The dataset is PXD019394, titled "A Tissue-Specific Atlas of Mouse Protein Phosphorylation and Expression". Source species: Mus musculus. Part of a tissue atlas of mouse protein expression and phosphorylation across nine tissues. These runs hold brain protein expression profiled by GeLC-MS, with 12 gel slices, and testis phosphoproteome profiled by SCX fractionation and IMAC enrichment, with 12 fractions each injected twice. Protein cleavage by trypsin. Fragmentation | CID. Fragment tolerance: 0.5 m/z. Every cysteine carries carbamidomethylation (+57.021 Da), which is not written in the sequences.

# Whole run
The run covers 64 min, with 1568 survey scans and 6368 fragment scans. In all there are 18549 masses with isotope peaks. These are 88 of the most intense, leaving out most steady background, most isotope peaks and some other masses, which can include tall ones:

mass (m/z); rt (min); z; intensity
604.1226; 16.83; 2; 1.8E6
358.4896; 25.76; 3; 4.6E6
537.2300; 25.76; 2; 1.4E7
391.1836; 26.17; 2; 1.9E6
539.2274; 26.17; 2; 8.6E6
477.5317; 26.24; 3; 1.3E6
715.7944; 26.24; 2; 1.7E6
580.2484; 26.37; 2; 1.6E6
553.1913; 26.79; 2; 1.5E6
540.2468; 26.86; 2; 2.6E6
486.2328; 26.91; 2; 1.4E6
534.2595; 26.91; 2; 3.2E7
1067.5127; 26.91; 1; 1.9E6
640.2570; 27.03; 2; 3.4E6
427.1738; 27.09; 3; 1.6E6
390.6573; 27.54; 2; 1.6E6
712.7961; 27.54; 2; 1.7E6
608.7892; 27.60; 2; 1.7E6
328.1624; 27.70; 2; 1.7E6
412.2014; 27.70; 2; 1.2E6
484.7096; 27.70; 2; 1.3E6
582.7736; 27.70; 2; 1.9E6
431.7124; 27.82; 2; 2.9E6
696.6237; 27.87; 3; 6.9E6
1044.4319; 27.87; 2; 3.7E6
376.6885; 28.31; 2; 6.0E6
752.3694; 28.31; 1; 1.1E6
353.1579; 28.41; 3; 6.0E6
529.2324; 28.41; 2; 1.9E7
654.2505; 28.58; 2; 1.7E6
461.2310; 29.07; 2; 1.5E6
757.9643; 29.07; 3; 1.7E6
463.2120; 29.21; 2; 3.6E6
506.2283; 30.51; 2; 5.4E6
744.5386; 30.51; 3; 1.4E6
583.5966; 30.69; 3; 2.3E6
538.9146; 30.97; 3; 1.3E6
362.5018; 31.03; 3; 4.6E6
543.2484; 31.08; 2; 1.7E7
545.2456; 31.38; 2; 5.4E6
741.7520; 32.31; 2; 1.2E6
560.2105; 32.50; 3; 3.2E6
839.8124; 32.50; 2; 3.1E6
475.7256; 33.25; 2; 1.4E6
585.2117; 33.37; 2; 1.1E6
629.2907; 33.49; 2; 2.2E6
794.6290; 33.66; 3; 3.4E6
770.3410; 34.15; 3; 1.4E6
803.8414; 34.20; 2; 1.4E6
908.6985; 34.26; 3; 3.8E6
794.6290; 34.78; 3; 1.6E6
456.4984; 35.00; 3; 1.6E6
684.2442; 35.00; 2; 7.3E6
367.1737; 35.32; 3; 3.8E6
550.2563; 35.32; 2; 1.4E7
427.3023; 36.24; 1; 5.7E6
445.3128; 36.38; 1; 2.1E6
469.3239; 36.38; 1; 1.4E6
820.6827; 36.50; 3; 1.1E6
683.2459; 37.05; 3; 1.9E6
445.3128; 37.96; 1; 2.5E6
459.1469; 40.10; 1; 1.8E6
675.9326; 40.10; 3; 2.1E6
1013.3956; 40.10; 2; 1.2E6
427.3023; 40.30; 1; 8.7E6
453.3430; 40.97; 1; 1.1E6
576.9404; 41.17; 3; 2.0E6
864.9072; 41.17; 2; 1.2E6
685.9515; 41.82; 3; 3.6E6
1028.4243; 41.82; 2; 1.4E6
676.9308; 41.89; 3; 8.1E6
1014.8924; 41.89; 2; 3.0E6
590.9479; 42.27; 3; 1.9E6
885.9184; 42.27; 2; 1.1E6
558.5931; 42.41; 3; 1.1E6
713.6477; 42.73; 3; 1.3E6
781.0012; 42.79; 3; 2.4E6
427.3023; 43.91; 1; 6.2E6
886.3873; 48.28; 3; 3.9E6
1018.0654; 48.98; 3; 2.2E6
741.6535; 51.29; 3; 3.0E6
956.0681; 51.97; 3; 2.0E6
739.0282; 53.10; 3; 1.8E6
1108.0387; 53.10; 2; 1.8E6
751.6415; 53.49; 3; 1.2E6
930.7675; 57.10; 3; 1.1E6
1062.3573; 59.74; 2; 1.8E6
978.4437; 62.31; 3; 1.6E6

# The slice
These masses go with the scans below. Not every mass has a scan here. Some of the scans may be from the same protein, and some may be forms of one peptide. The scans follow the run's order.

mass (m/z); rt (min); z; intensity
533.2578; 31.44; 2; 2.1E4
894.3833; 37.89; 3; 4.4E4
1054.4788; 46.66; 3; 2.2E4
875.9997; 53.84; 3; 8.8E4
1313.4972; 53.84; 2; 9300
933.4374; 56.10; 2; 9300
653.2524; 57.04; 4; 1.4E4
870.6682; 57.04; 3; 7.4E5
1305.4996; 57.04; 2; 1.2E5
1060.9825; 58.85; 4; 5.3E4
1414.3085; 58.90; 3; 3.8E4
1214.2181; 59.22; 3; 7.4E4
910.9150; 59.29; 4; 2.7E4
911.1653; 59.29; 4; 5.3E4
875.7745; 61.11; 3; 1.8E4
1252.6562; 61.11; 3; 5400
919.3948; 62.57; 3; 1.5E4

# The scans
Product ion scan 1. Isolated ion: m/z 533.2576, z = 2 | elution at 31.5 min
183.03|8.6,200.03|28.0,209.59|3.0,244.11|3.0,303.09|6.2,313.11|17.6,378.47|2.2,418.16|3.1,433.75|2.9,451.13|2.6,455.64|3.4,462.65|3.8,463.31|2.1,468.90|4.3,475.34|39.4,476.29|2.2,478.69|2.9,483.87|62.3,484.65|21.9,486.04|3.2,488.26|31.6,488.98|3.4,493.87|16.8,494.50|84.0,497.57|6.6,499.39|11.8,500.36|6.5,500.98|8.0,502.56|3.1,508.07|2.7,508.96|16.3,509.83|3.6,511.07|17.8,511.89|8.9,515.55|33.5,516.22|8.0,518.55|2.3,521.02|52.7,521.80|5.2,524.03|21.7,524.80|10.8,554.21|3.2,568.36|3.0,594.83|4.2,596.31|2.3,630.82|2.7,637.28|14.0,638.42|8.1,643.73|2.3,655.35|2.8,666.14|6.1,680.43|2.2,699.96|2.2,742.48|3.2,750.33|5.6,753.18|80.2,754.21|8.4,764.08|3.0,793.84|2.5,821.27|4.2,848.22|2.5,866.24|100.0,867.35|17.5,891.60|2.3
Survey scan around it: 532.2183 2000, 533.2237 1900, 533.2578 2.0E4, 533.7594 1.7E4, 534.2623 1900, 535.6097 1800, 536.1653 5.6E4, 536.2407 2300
Peak identities: b2-NH3 (183.03), b2 (200.03), b3 (313.11), precursor-H3PO4++ (483.87), y4 (499.39), precursor-H2O++ (524.03), y5-H3PO4 (568.36), y6-H3PO4 (655.35), y5 (666.14), b7-H3PO4 (680.43), y6 (753.18), y6 M+1 (754.21), y7 (866.24), y7 M+1 (867.35)
What it could be:
#1 AQISS[Phospho]PNLR (90%)

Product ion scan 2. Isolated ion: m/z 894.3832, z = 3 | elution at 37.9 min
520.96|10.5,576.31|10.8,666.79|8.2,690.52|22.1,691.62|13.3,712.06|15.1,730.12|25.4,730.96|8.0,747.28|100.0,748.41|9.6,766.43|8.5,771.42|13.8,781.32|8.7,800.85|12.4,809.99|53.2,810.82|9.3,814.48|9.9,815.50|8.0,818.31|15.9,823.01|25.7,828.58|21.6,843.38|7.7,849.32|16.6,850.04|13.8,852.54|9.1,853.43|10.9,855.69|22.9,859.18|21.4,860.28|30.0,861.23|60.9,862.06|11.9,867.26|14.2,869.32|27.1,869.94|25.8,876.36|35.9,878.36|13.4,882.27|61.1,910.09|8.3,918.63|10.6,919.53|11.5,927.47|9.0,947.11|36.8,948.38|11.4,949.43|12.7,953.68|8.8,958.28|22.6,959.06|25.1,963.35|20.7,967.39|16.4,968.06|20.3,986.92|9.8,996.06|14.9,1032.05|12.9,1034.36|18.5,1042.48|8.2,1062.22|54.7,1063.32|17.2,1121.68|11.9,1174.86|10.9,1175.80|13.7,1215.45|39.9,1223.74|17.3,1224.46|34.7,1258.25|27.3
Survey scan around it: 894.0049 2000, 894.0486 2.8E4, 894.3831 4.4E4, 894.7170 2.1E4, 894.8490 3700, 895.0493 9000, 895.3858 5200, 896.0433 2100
Peak identities: b4-H3PO4 (520.96), y6 (576.31), y15++ (712.06), b12++ or y8-NH3 (730.12), y8 (747.28), y8 M+1 (748.41), y17++ (809.99), b15-H3PO4++ (818.31), y9-NH3 (843.38), y9 (860.28), precursor-H3PO4+++ (861.23), b15++ (867.26), y10 or b18-H3PO4++ (947.11), b7 (963.35), b17++ (967.39), b18++ (996.06), y11 (1034.36), b8 (1062.22), b8 M+1 (1063.32), b23-H3PO4++ (1174.86), b23++ (1224.46), b10 (1258.25)
What it could be:
#1 RQS[Phospho]S[Phospho]PSCVPVAETSSSIGNGDGISK with an M+1 precursor (60%)
#2 RQSS[Phospho]PS[Phospho]CVPVAETSSSIGNGDGISK with an M+1 precursor (25%)
#3 RQS[Phospho]SPS[Phospho]CVPVAETSSSIGNGDGISK with an M+1 precursor (5%)
These differ only in where the modification sits.

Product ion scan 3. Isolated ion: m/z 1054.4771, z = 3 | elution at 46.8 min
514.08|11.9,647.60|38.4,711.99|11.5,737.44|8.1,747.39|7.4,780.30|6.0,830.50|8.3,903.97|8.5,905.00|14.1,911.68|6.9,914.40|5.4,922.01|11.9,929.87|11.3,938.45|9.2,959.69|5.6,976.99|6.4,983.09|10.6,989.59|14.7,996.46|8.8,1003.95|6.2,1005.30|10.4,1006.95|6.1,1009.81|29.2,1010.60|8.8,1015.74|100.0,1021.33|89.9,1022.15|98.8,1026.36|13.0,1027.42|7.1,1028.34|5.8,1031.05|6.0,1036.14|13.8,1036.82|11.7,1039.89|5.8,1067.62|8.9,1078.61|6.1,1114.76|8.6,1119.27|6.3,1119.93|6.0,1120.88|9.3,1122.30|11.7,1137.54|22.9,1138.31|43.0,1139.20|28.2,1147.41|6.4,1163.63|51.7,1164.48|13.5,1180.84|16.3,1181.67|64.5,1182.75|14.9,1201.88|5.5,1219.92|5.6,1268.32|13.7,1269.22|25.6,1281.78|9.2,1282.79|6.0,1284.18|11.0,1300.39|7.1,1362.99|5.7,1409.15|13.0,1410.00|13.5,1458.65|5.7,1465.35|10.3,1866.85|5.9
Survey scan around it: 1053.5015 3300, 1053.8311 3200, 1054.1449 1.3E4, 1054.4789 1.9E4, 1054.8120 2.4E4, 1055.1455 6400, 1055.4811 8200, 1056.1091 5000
Peak identities: y13++ (647.60), y14++ (711.99), y15++ (747.39), y8 (830.50), b8 (922.01), y18-H2O++ (929.87), y19++ (996.46), precursor-H3PO4+++ (1021.33), y10 (1026.36), y21++ (1119.93), y22++ (1163.63), y24++ (1268.32), b11 (1284.18), y26++ (1409.15), b28-H3PO4++ (1458.65)
What it could be:
#1 TLENS[Phospho]PISSCDTS[Phospho]DAEGPLPVNSAAVLKK with an M+1 precursor (40%)
#2 TLENS[Phospho]PISS[Phospho]CDTSDAEGPLPVNSAAVLKK with an M+1 precursor (20%)
#3 TLENS[Phospho]PISSCDT[Phospho]SDAEGPLPVNSAAVLKK with an M+1 precursor (20%)
#4 TLENS[Phospho]PIS[Phospho]SCDTSDAEGPLPVNSAAVLKK with an M+1 precursor (5%)
These differ only in where the modification sits.

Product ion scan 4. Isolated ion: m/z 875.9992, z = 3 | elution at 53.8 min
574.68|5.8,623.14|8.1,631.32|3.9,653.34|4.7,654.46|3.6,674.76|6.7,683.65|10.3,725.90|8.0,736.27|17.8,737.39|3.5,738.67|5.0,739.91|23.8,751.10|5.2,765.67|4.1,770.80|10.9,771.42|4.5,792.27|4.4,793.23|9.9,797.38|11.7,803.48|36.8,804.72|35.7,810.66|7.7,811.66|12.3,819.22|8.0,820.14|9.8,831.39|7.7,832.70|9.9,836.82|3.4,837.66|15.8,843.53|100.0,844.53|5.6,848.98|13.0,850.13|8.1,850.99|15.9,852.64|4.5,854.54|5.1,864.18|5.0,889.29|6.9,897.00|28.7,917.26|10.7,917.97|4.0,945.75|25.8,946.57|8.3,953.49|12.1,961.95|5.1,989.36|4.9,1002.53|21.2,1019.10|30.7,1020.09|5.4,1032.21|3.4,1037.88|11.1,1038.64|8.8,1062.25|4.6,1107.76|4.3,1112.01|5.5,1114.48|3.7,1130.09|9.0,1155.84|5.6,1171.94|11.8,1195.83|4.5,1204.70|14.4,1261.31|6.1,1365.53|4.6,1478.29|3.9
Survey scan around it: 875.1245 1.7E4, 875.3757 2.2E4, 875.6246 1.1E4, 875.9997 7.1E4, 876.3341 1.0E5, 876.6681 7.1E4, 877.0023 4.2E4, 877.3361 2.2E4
Peak identities: y9++ (574.68), b5 (623.14), b12++ (683.65), b6 (736.27), b6 M+1 (737.39), b13++ (739.91), y6-H3PO4 (751.10), b7 (793.23), y20+++ (803.48), y13++ (831.39), b15++ (832.70), precursor-H3PO4+++ (843.53), y6 (848.98), y7-H3PO4 (864.18), y16-H3PO4++ (897.00), y15++ (917.26), y16++ (945.75), y17-H3PO4++ (953.49), y17++ (1002.53), y8 (1019.10), y8 M+1 (1020.09), y18++ (1037.88), y19-H3PO4++ (1062.25), y9-H2O (1130.09), y20++ (1204.70), y10 (1261.31), b12 (1365.53)
What it could be:
#1 AFWM[Oxidation]AIGGDRDEIEGLS[Phospho]S[Phospho]DDEH (98%)

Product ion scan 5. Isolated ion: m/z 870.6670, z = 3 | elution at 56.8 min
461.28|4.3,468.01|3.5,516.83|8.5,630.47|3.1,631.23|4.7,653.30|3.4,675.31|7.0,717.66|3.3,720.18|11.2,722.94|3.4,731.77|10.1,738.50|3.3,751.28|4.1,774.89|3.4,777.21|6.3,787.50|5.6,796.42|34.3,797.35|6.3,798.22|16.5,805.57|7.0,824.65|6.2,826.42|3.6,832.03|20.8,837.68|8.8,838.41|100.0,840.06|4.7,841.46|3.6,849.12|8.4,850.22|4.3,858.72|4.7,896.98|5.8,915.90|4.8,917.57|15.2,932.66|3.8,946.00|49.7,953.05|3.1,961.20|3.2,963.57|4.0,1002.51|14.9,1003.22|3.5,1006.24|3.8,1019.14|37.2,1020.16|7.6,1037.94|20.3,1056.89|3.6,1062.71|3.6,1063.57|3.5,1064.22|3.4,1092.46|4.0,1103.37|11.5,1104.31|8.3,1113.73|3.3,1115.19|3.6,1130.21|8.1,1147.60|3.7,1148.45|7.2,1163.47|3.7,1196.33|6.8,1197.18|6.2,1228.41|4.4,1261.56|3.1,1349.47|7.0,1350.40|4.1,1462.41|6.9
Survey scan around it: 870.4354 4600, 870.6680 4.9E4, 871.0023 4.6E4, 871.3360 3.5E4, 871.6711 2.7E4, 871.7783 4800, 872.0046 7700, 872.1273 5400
Relative to scan 4, the neutral mass is about 16.00 Da lighter. The peaks in common include scan 4's y6, y8, y15++, y16++, y17++ and y18++. Shifted by that mass, divided by the ion's charge: scan 4's b6 to 720.18, b7 to 777.21, b12 to 1349.47, b12++ to 675.31, b13++ to 731.77.
Peak identities: b12++ (675.31), b6 (720.18), b13++ (731.77), b7 (777.21), b14++ (796.42), y20+++ (798.22), y6-NH3 (832.03), precursor-H3PO4+++ (838.41), y6 (849.12), y6 M+1 (850.22), b17-H3PO4++ (915.90), y15++ (917.57), y16++ (946.00), y17++ (1002.51), y8 (1019.14), y8 M+1 (1020.16), y18++ (1037.94), b19-H3PO4++ (1056.89), y19++ (1103.37), y9-H2O (1130.21), y20++ (1196.33), b12 (1349.47), b12 M+1 (1350.40), b13 (1462.41)
What it could be:
#1 AFWMAIGGDRDEIEGLS[Phospho]S[Phospho]DDEH (99%)

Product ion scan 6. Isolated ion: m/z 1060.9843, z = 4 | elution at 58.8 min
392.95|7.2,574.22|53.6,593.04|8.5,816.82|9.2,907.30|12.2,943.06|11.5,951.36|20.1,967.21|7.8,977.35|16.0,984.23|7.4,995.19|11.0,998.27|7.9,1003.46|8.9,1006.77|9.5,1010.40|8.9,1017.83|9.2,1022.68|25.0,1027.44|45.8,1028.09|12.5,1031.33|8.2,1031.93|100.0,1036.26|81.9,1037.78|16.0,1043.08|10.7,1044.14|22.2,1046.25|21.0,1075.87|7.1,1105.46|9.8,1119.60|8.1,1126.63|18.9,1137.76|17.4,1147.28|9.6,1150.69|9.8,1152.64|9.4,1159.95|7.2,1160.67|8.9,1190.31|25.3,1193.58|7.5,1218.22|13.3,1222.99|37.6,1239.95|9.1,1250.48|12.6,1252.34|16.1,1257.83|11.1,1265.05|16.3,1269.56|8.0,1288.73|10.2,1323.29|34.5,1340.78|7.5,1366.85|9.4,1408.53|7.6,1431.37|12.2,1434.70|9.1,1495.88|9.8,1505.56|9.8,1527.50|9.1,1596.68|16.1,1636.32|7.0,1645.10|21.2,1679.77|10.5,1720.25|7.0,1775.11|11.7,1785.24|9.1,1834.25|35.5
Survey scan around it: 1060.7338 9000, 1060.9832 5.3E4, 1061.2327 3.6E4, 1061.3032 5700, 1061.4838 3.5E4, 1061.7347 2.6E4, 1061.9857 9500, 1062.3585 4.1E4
Peak identities: y7++ (392.95), y5 (574.22), b8 (907.30), y8 (951.36), y9-H3PO4 (984.23), b9-H2O (1003.46), b18++ (1017.83), precursor-H3PO4++++ (1036.26), b19++ (1046.25), y18++ (1075.87), b21++ (1159.95), y21++ (1218.22), b23++ (1323.29), b24++ (1366.85), y25++ (1431.37), y26++ (1505.56), b29-H3PO4++ (1596.68), b29-H2O++ (1636.32), b29++ (1645.10), b30-H3PO4++ (1679.77), b32-H3PO4++ (1785.24), b32++ (1834.25)
What it could be:
#1 FIPKPQPVNPLFQDSPDLGLDYYSGDS[Phospho]SMS[Phospho]PLPSQSR with an M+1 precursor (30%)
#2 FIPKPQPVNPLFQDSPDLGLDYYS[Phospho]GDSSMS[Phospho]PLPSQSR with an M+1 precursor (20%)
#3 FIPKPQPVNPLFQDSPDLGLDYYSGDSS[Phospho]MS[Phospho]PLPSQSR with an M+1 precursor (20%)
#4 FIPKPQPVNPLFQDS[Phospho]PDLGLDYYSGDSSMS[Phospho]PLPSQSR with an M+1 precursor (5%)
These differ only in where the modification sits.

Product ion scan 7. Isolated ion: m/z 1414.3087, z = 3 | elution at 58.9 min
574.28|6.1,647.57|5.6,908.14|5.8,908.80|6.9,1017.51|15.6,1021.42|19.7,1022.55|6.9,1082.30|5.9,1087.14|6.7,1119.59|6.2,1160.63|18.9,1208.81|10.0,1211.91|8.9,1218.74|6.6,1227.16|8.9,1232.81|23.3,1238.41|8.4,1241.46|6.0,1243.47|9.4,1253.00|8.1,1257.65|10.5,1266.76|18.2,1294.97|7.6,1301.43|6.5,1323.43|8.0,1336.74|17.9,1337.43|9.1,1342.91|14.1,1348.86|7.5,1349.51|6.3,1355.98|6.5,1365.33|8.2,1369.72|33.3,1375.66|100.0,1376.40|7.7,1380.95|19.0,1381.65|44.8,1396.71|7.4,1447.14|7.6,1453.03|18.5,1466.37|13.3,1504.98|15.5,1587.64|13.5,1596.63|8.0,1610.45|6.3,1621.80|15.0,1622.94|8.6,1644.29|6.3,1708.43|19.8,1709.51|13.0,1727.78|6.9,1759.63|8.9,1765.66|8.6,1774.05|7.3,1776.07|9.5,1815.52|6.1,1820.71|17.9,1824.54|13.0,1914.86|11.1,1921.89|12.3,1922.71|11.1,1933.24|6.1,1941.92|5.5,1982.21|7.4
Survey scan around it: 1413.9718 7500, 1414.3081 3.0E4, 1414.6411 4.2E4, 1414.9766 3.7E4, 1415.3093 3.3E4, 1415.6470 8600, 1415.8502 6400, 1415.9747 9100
Peak identities: y5 (574.28), b18++ (1017.51), b9 (1021.42), b9 M+1 (1022.55), y9 (1082.30), b22-H2O++ (1232.81), y11-H3PO4 (1238.41), b22++ (1241.46), y22-H2O++ (1257.65), y22++ (1266.76), b23++ (1323.43), y36+++ (1365.33), precursor-H3PO4+++ (1381.65), b26++ (1453.03), y26++ (1504.98), b29-H3PO4++ (1596.63), y28++ (1610.45), b14 (1621.80), b14 M+1 (1622.94), y31++ (1765.66), y32-NH3++ or y32-H2O++ (1820.71), y16 (1921.89), y16 M+1 (1922.71)
What it could be:
#1 FIPKPQPVNPLFQDSPDLGLDYYSGDSS[Phospho]MS[Phospho]PLPSQSR with an M+1 precursor (30%)
#2 FIPKPQPVNPLFQDSPDLGLDYYSGDS[Phospho]SMS[Phospho]PLPSQSR with an M+1 precursor (25%)
#3 FIPKPQPVNPLFQDSPDLGLDYYS[Phospho]GDSSMS[Phospho]PLPSQSR with an M+1 precursor (5%)
These differ only in where the modification sits.

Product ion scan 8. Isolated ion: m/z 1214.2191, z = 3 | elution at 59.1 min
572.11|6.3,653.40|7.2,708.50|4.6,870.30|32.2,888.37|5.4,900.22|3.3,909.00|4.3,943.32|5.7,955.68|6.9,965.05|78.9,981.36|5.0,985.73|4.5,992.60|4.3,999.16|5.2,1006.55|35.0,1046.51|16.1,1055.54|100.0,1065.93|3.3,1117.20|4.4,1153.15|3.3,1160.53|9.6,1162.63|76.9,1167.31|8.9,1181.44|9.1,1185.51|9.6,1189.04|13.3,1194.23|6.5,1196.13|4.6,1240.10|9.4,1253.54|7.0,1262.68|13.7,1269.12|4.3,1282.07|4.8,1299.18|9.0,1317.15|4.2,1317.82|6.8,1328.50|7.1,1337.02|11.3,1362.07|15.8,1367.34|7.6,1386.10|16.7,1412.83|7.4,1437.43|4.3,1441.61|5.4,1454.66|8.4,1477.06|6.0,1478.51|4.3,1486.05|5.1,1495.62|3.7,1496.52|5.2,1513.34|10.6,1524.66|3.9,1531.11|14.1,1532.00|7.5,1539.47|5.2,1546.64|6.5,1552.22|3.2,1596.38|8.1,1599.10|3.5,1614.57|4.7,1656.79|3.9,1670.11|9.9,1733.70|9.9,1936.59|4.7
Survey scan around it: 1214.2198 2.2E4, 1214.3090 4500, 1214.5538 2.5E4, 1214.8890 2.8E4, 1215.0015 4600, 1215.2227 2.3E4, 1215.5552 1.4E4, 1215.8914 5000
Peak identities: y7 (870.30), b7-H2O (900.22), y16++ (965.05), y17-H3PO4++ (1006.55), y17-H2O++ (1046.51), y17++ (1055.54), b9 (1117.20), y19++ (1162.63), precursor-H3PO4+++ (1181.44), y10 (1185.51), y21-H2O++ (1253.54), y21++ (1262.68), b22++ (1328.50), b23-H3PO4++ (1337.02), y23++ (1362.07), b23++ (1386.10), y24++ (1412.83), y25-H3PO4++ (1437.43), y25++ (1486.05), b26-H2O++ (1546.64), b14-H3PO4 (1614.57), y28-H2O++ (1656.79), b28++ (1670.11), b29++ (1733.70)
What it could be:
#1 YFDDEFTAQSITIT[Phospho]PPDRYDSLDPLELDQR (90%)

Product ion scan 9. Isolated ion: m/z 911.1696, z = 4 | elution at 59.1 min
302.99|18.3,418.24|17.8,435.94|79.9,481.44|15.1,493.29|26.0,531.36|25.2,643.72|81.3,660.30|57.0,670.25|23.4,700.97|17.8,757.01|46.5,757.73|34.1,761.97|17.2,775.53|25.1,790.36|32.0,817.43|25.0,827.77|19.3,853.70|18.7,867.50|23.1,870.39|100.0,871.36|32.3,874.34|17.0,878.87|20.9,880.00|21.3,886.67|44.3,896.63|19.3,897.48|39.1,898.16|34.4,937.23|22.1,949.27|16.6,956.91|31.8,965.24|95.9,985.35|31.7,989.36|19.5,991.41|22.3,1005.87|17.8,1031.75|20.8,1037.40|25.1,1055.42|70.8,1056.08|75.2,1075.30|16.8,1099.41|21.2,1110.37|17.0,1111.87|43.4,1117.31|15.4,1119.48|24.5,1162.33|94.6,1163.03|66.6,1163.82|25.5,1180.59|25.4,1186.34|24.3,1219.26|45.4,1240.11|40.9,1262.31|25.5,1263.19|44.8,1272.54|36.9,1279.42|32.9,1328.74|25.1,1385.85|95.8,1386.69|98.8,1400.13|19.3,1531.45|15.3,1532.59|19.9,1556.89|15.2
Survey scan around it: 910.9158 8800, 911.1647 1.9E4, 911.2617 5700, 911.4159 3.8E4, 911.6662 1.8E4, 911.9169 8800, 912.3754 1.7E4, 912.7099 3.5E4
Peak identities: y2 (302.99), y3 (418.24), y7++ (435.94), y8++ (493.29), y4 (531.36), y16+++ (643.72), y5 (660.30), b5 (670.25), y19+++ (775.53), b6 (817.43), y7 (870.39), y7 M+1 (871.36), precursor-H3PO4++++ (886.67), b15-H2O++ (896.63), y16++ (965.24), y8 (985.35), b8 (989.36), y25+++ (991.41), y17++ (1055.42), b9-H2O (1099.41), y18++ (1111.87), b9 (1117.31), y19++ (1163.03), b10-H2O (1186.34), y20++ (1219.26), b22++ (1328.74), b24-H3PO4++ or b23++ (1385.85)
What it could be:
#1 YFDDEFTAQSITIT[Phospho]PPDRYDSLDPLELDQR with an M+1 precursor (90%)

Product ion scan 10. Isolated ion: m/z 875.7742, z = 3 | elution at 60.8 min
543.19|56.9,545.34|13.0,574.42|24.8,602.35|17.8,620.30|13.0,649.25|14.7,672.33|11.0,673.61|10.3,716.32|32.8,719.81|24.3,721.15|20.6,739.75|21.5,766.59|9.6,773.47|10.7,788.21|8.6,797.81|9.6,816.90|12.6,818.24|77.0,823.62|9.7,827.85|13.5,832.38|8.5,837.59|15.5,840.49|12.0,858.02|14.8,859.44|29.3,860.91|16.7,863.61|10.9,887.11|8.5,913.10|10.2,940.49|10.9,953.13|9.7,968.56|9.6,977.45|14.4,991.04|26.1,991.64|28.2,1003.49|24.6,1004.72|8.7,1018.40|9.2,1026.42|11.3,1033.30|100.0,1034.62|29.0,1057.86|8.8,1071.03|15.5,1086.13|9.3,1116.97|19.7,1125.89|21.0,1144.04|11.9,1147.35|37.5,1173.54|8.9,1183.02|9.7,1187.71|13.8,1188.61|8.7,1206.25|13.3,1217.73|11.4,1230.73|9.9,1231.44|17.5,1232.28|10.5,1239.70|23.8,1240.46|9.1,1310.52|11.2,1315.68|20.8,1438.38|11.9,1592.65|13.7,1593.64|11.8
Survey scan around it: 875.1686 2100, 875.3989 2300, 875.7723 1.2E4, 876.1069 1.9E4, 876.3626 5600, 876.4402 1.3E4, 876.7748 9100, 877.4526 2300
Peak identities: y4 (543.19), b5 (620.30), y5 (672.33), y11++ (719.81), b6 (721.15), b13++ (739.75), y13++ (818.24), y16++ (953.13), b17++ (977.45), y17++ (1003.49), y8 (1033.30), y19++ (1125.89), y9 (1147.35), y10 (1310.52), b12 (1315.68), y11 (1438.38), b14 (1592.65), b14 M+1 (1593.64)
What it could be:
#1 VFEPFTGVNPVQYNPYTEPLWK (99%)

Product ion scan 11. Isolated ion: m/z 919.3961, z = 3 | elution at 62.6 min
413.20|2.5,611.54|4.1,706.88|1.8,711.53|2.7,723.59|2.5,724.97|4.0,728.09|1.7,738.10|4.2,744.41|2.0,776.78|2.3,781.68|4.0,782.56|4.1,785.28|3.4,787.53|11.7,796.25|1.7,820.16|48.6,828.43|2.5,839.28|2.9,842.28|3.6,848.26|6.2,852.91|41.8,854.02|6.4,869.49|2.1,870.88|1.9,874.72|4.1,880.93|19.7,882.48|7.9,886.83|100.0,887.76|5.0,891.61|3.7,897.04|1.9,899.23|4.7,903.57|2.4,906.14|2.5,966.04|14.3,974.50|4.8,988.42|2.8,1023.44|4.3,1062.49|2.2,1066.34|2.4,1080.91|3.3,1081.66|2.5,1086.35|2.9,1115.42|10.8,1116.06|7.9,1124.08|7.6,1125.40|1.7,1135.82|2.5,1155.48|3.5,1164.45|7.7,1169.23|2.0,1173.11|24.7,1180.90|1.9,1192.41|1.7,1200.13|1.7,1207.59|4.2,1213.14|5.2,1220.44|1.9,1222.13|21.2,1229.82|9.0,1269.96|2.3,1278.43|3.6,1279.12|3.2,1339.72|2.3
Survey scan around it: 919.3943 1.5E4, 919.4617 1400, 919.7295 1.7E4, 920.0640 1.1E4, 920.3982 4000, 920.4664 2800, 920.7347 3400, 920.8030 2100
Peak identities: y13++ (724.97), y14++ (781.68), y22-H3PO4+++ (820.16), b14++ (842.28), y22+++ (852.91), y16++ (882.48), precursor-H3PO4+++ (886.83), y17++ (966.04), y18-H3PO4++ (974.50), y18++ (1023.44), y19++ (1080.91), y20-H3PO4++ (1115.42), y20++ (1164.45), y21-H3PO4++ (1173.11), y21++ (1222.13), y22-H3PO4++ (1229.82), y22++ (1278.43)
What it could be:
#1 SLLDS[Phospho]DDS[Phospho]SDLLDFALSASRPESR (85%)
#2 SLLDS[Phospho]DDSS[Phospho]DLLDFALSASRPESR (10%)
These differ only in where the modification sits.

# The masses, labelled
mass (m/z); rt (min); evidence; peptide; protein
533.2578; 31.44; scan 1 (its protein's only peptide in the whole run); AQISS[Phospho]PNLR; Sh3pxd2a (rests on one peptide)
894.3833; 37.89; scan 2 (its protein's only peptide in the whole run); RQS[Phospho]S[Phospho]PSCVPVAETSSSIGNGDGISK with an M+1 precursor (site uncertain); Map4k5 (rests on one peptide)
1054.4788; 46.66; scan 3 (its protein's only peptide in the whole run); TLENS[Phospho]PISSCDTS[Phospho]DAEGPLPVNSAAVLKK with an M+1 precursor (site uncertain); Afap1 (rests on one peptide)
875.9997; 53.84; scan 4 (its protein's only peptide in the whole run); AFWM[Oxidation]AIGGDRDEIEGLS[Phospho]S[Phospho]DDEH; Aagab (rests on one peptide)
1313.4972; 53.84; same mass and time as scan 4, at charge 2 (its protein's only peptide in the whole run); AFWM[Oxidation]AIGGDRDEIEGLS[Phospho]S[Phospho]DDEH; Aagab (rests on one peptide)
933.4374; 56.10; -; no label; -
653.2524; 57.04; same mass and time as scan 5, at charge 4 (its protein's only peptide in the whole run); AFWMAIGGDRDEIEGLS[Phospho]S[Phospho]DDEH; Aagab (rests on one peptide)
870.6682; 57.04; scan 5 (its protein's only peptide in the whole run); AFWMAIGGDRDEIEGLS[Phospho]S[Phospho]DDEH; Aagab (rests on one peptide)
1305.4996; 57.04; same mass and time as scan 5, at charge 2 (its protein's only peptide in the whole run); AFWMAIGGDRDEIEGLS[Phospho]S[Phospho]DDEH; Aagab (rests on one peptide)
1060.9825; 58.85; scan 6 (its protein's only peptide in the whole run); FIPKPQPVNPLFQDSPDLGLDYYSGDS[Phospho]SMS[Phospho]PLPSQSR with an M+1 precursor (only a guess); Ahdc1, if the peptide is right (rests on one peptide)
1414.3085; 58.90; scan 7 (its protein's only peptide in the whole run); FIPKPQPVNPLFQDSPDLGLDYYSGDSS[Phospho]MS[Phospho]PLPSQSR with an M+1 precursor (only a guess); Ahdc1, if the peptide is right (rests on one peptide)
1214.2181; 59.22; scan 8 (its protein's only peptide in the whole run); YFDDEFTAQSITIT[Phospho]PPDRYDSLDPLELDQR; Akt2 (rests on one peptide)
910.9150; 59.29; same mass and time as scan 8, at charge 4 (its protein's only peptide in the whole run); YFDDEFTAQSITIT[Phospho]PPDRYDSLDPLELDQR; Akt2 (rests on one peptide)
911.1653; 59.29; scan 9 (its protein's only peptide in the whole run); YFDDEFTAQSITIT[Phospho]PPDRYDSLDPLELDQR with an M+1 precursor; Akt2 (rests on one peptide)
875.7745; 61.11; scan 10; VFEPFTGVNPVQYNPYTEPLWK; Dync2h1
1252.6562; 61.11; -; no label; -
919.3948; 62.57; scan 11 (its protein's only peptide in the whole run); SLLDS[Phospho]DDS[Phospho]SDLLDFALSASRPESR (site uncertain); Ahdc1 (rests on one peptide)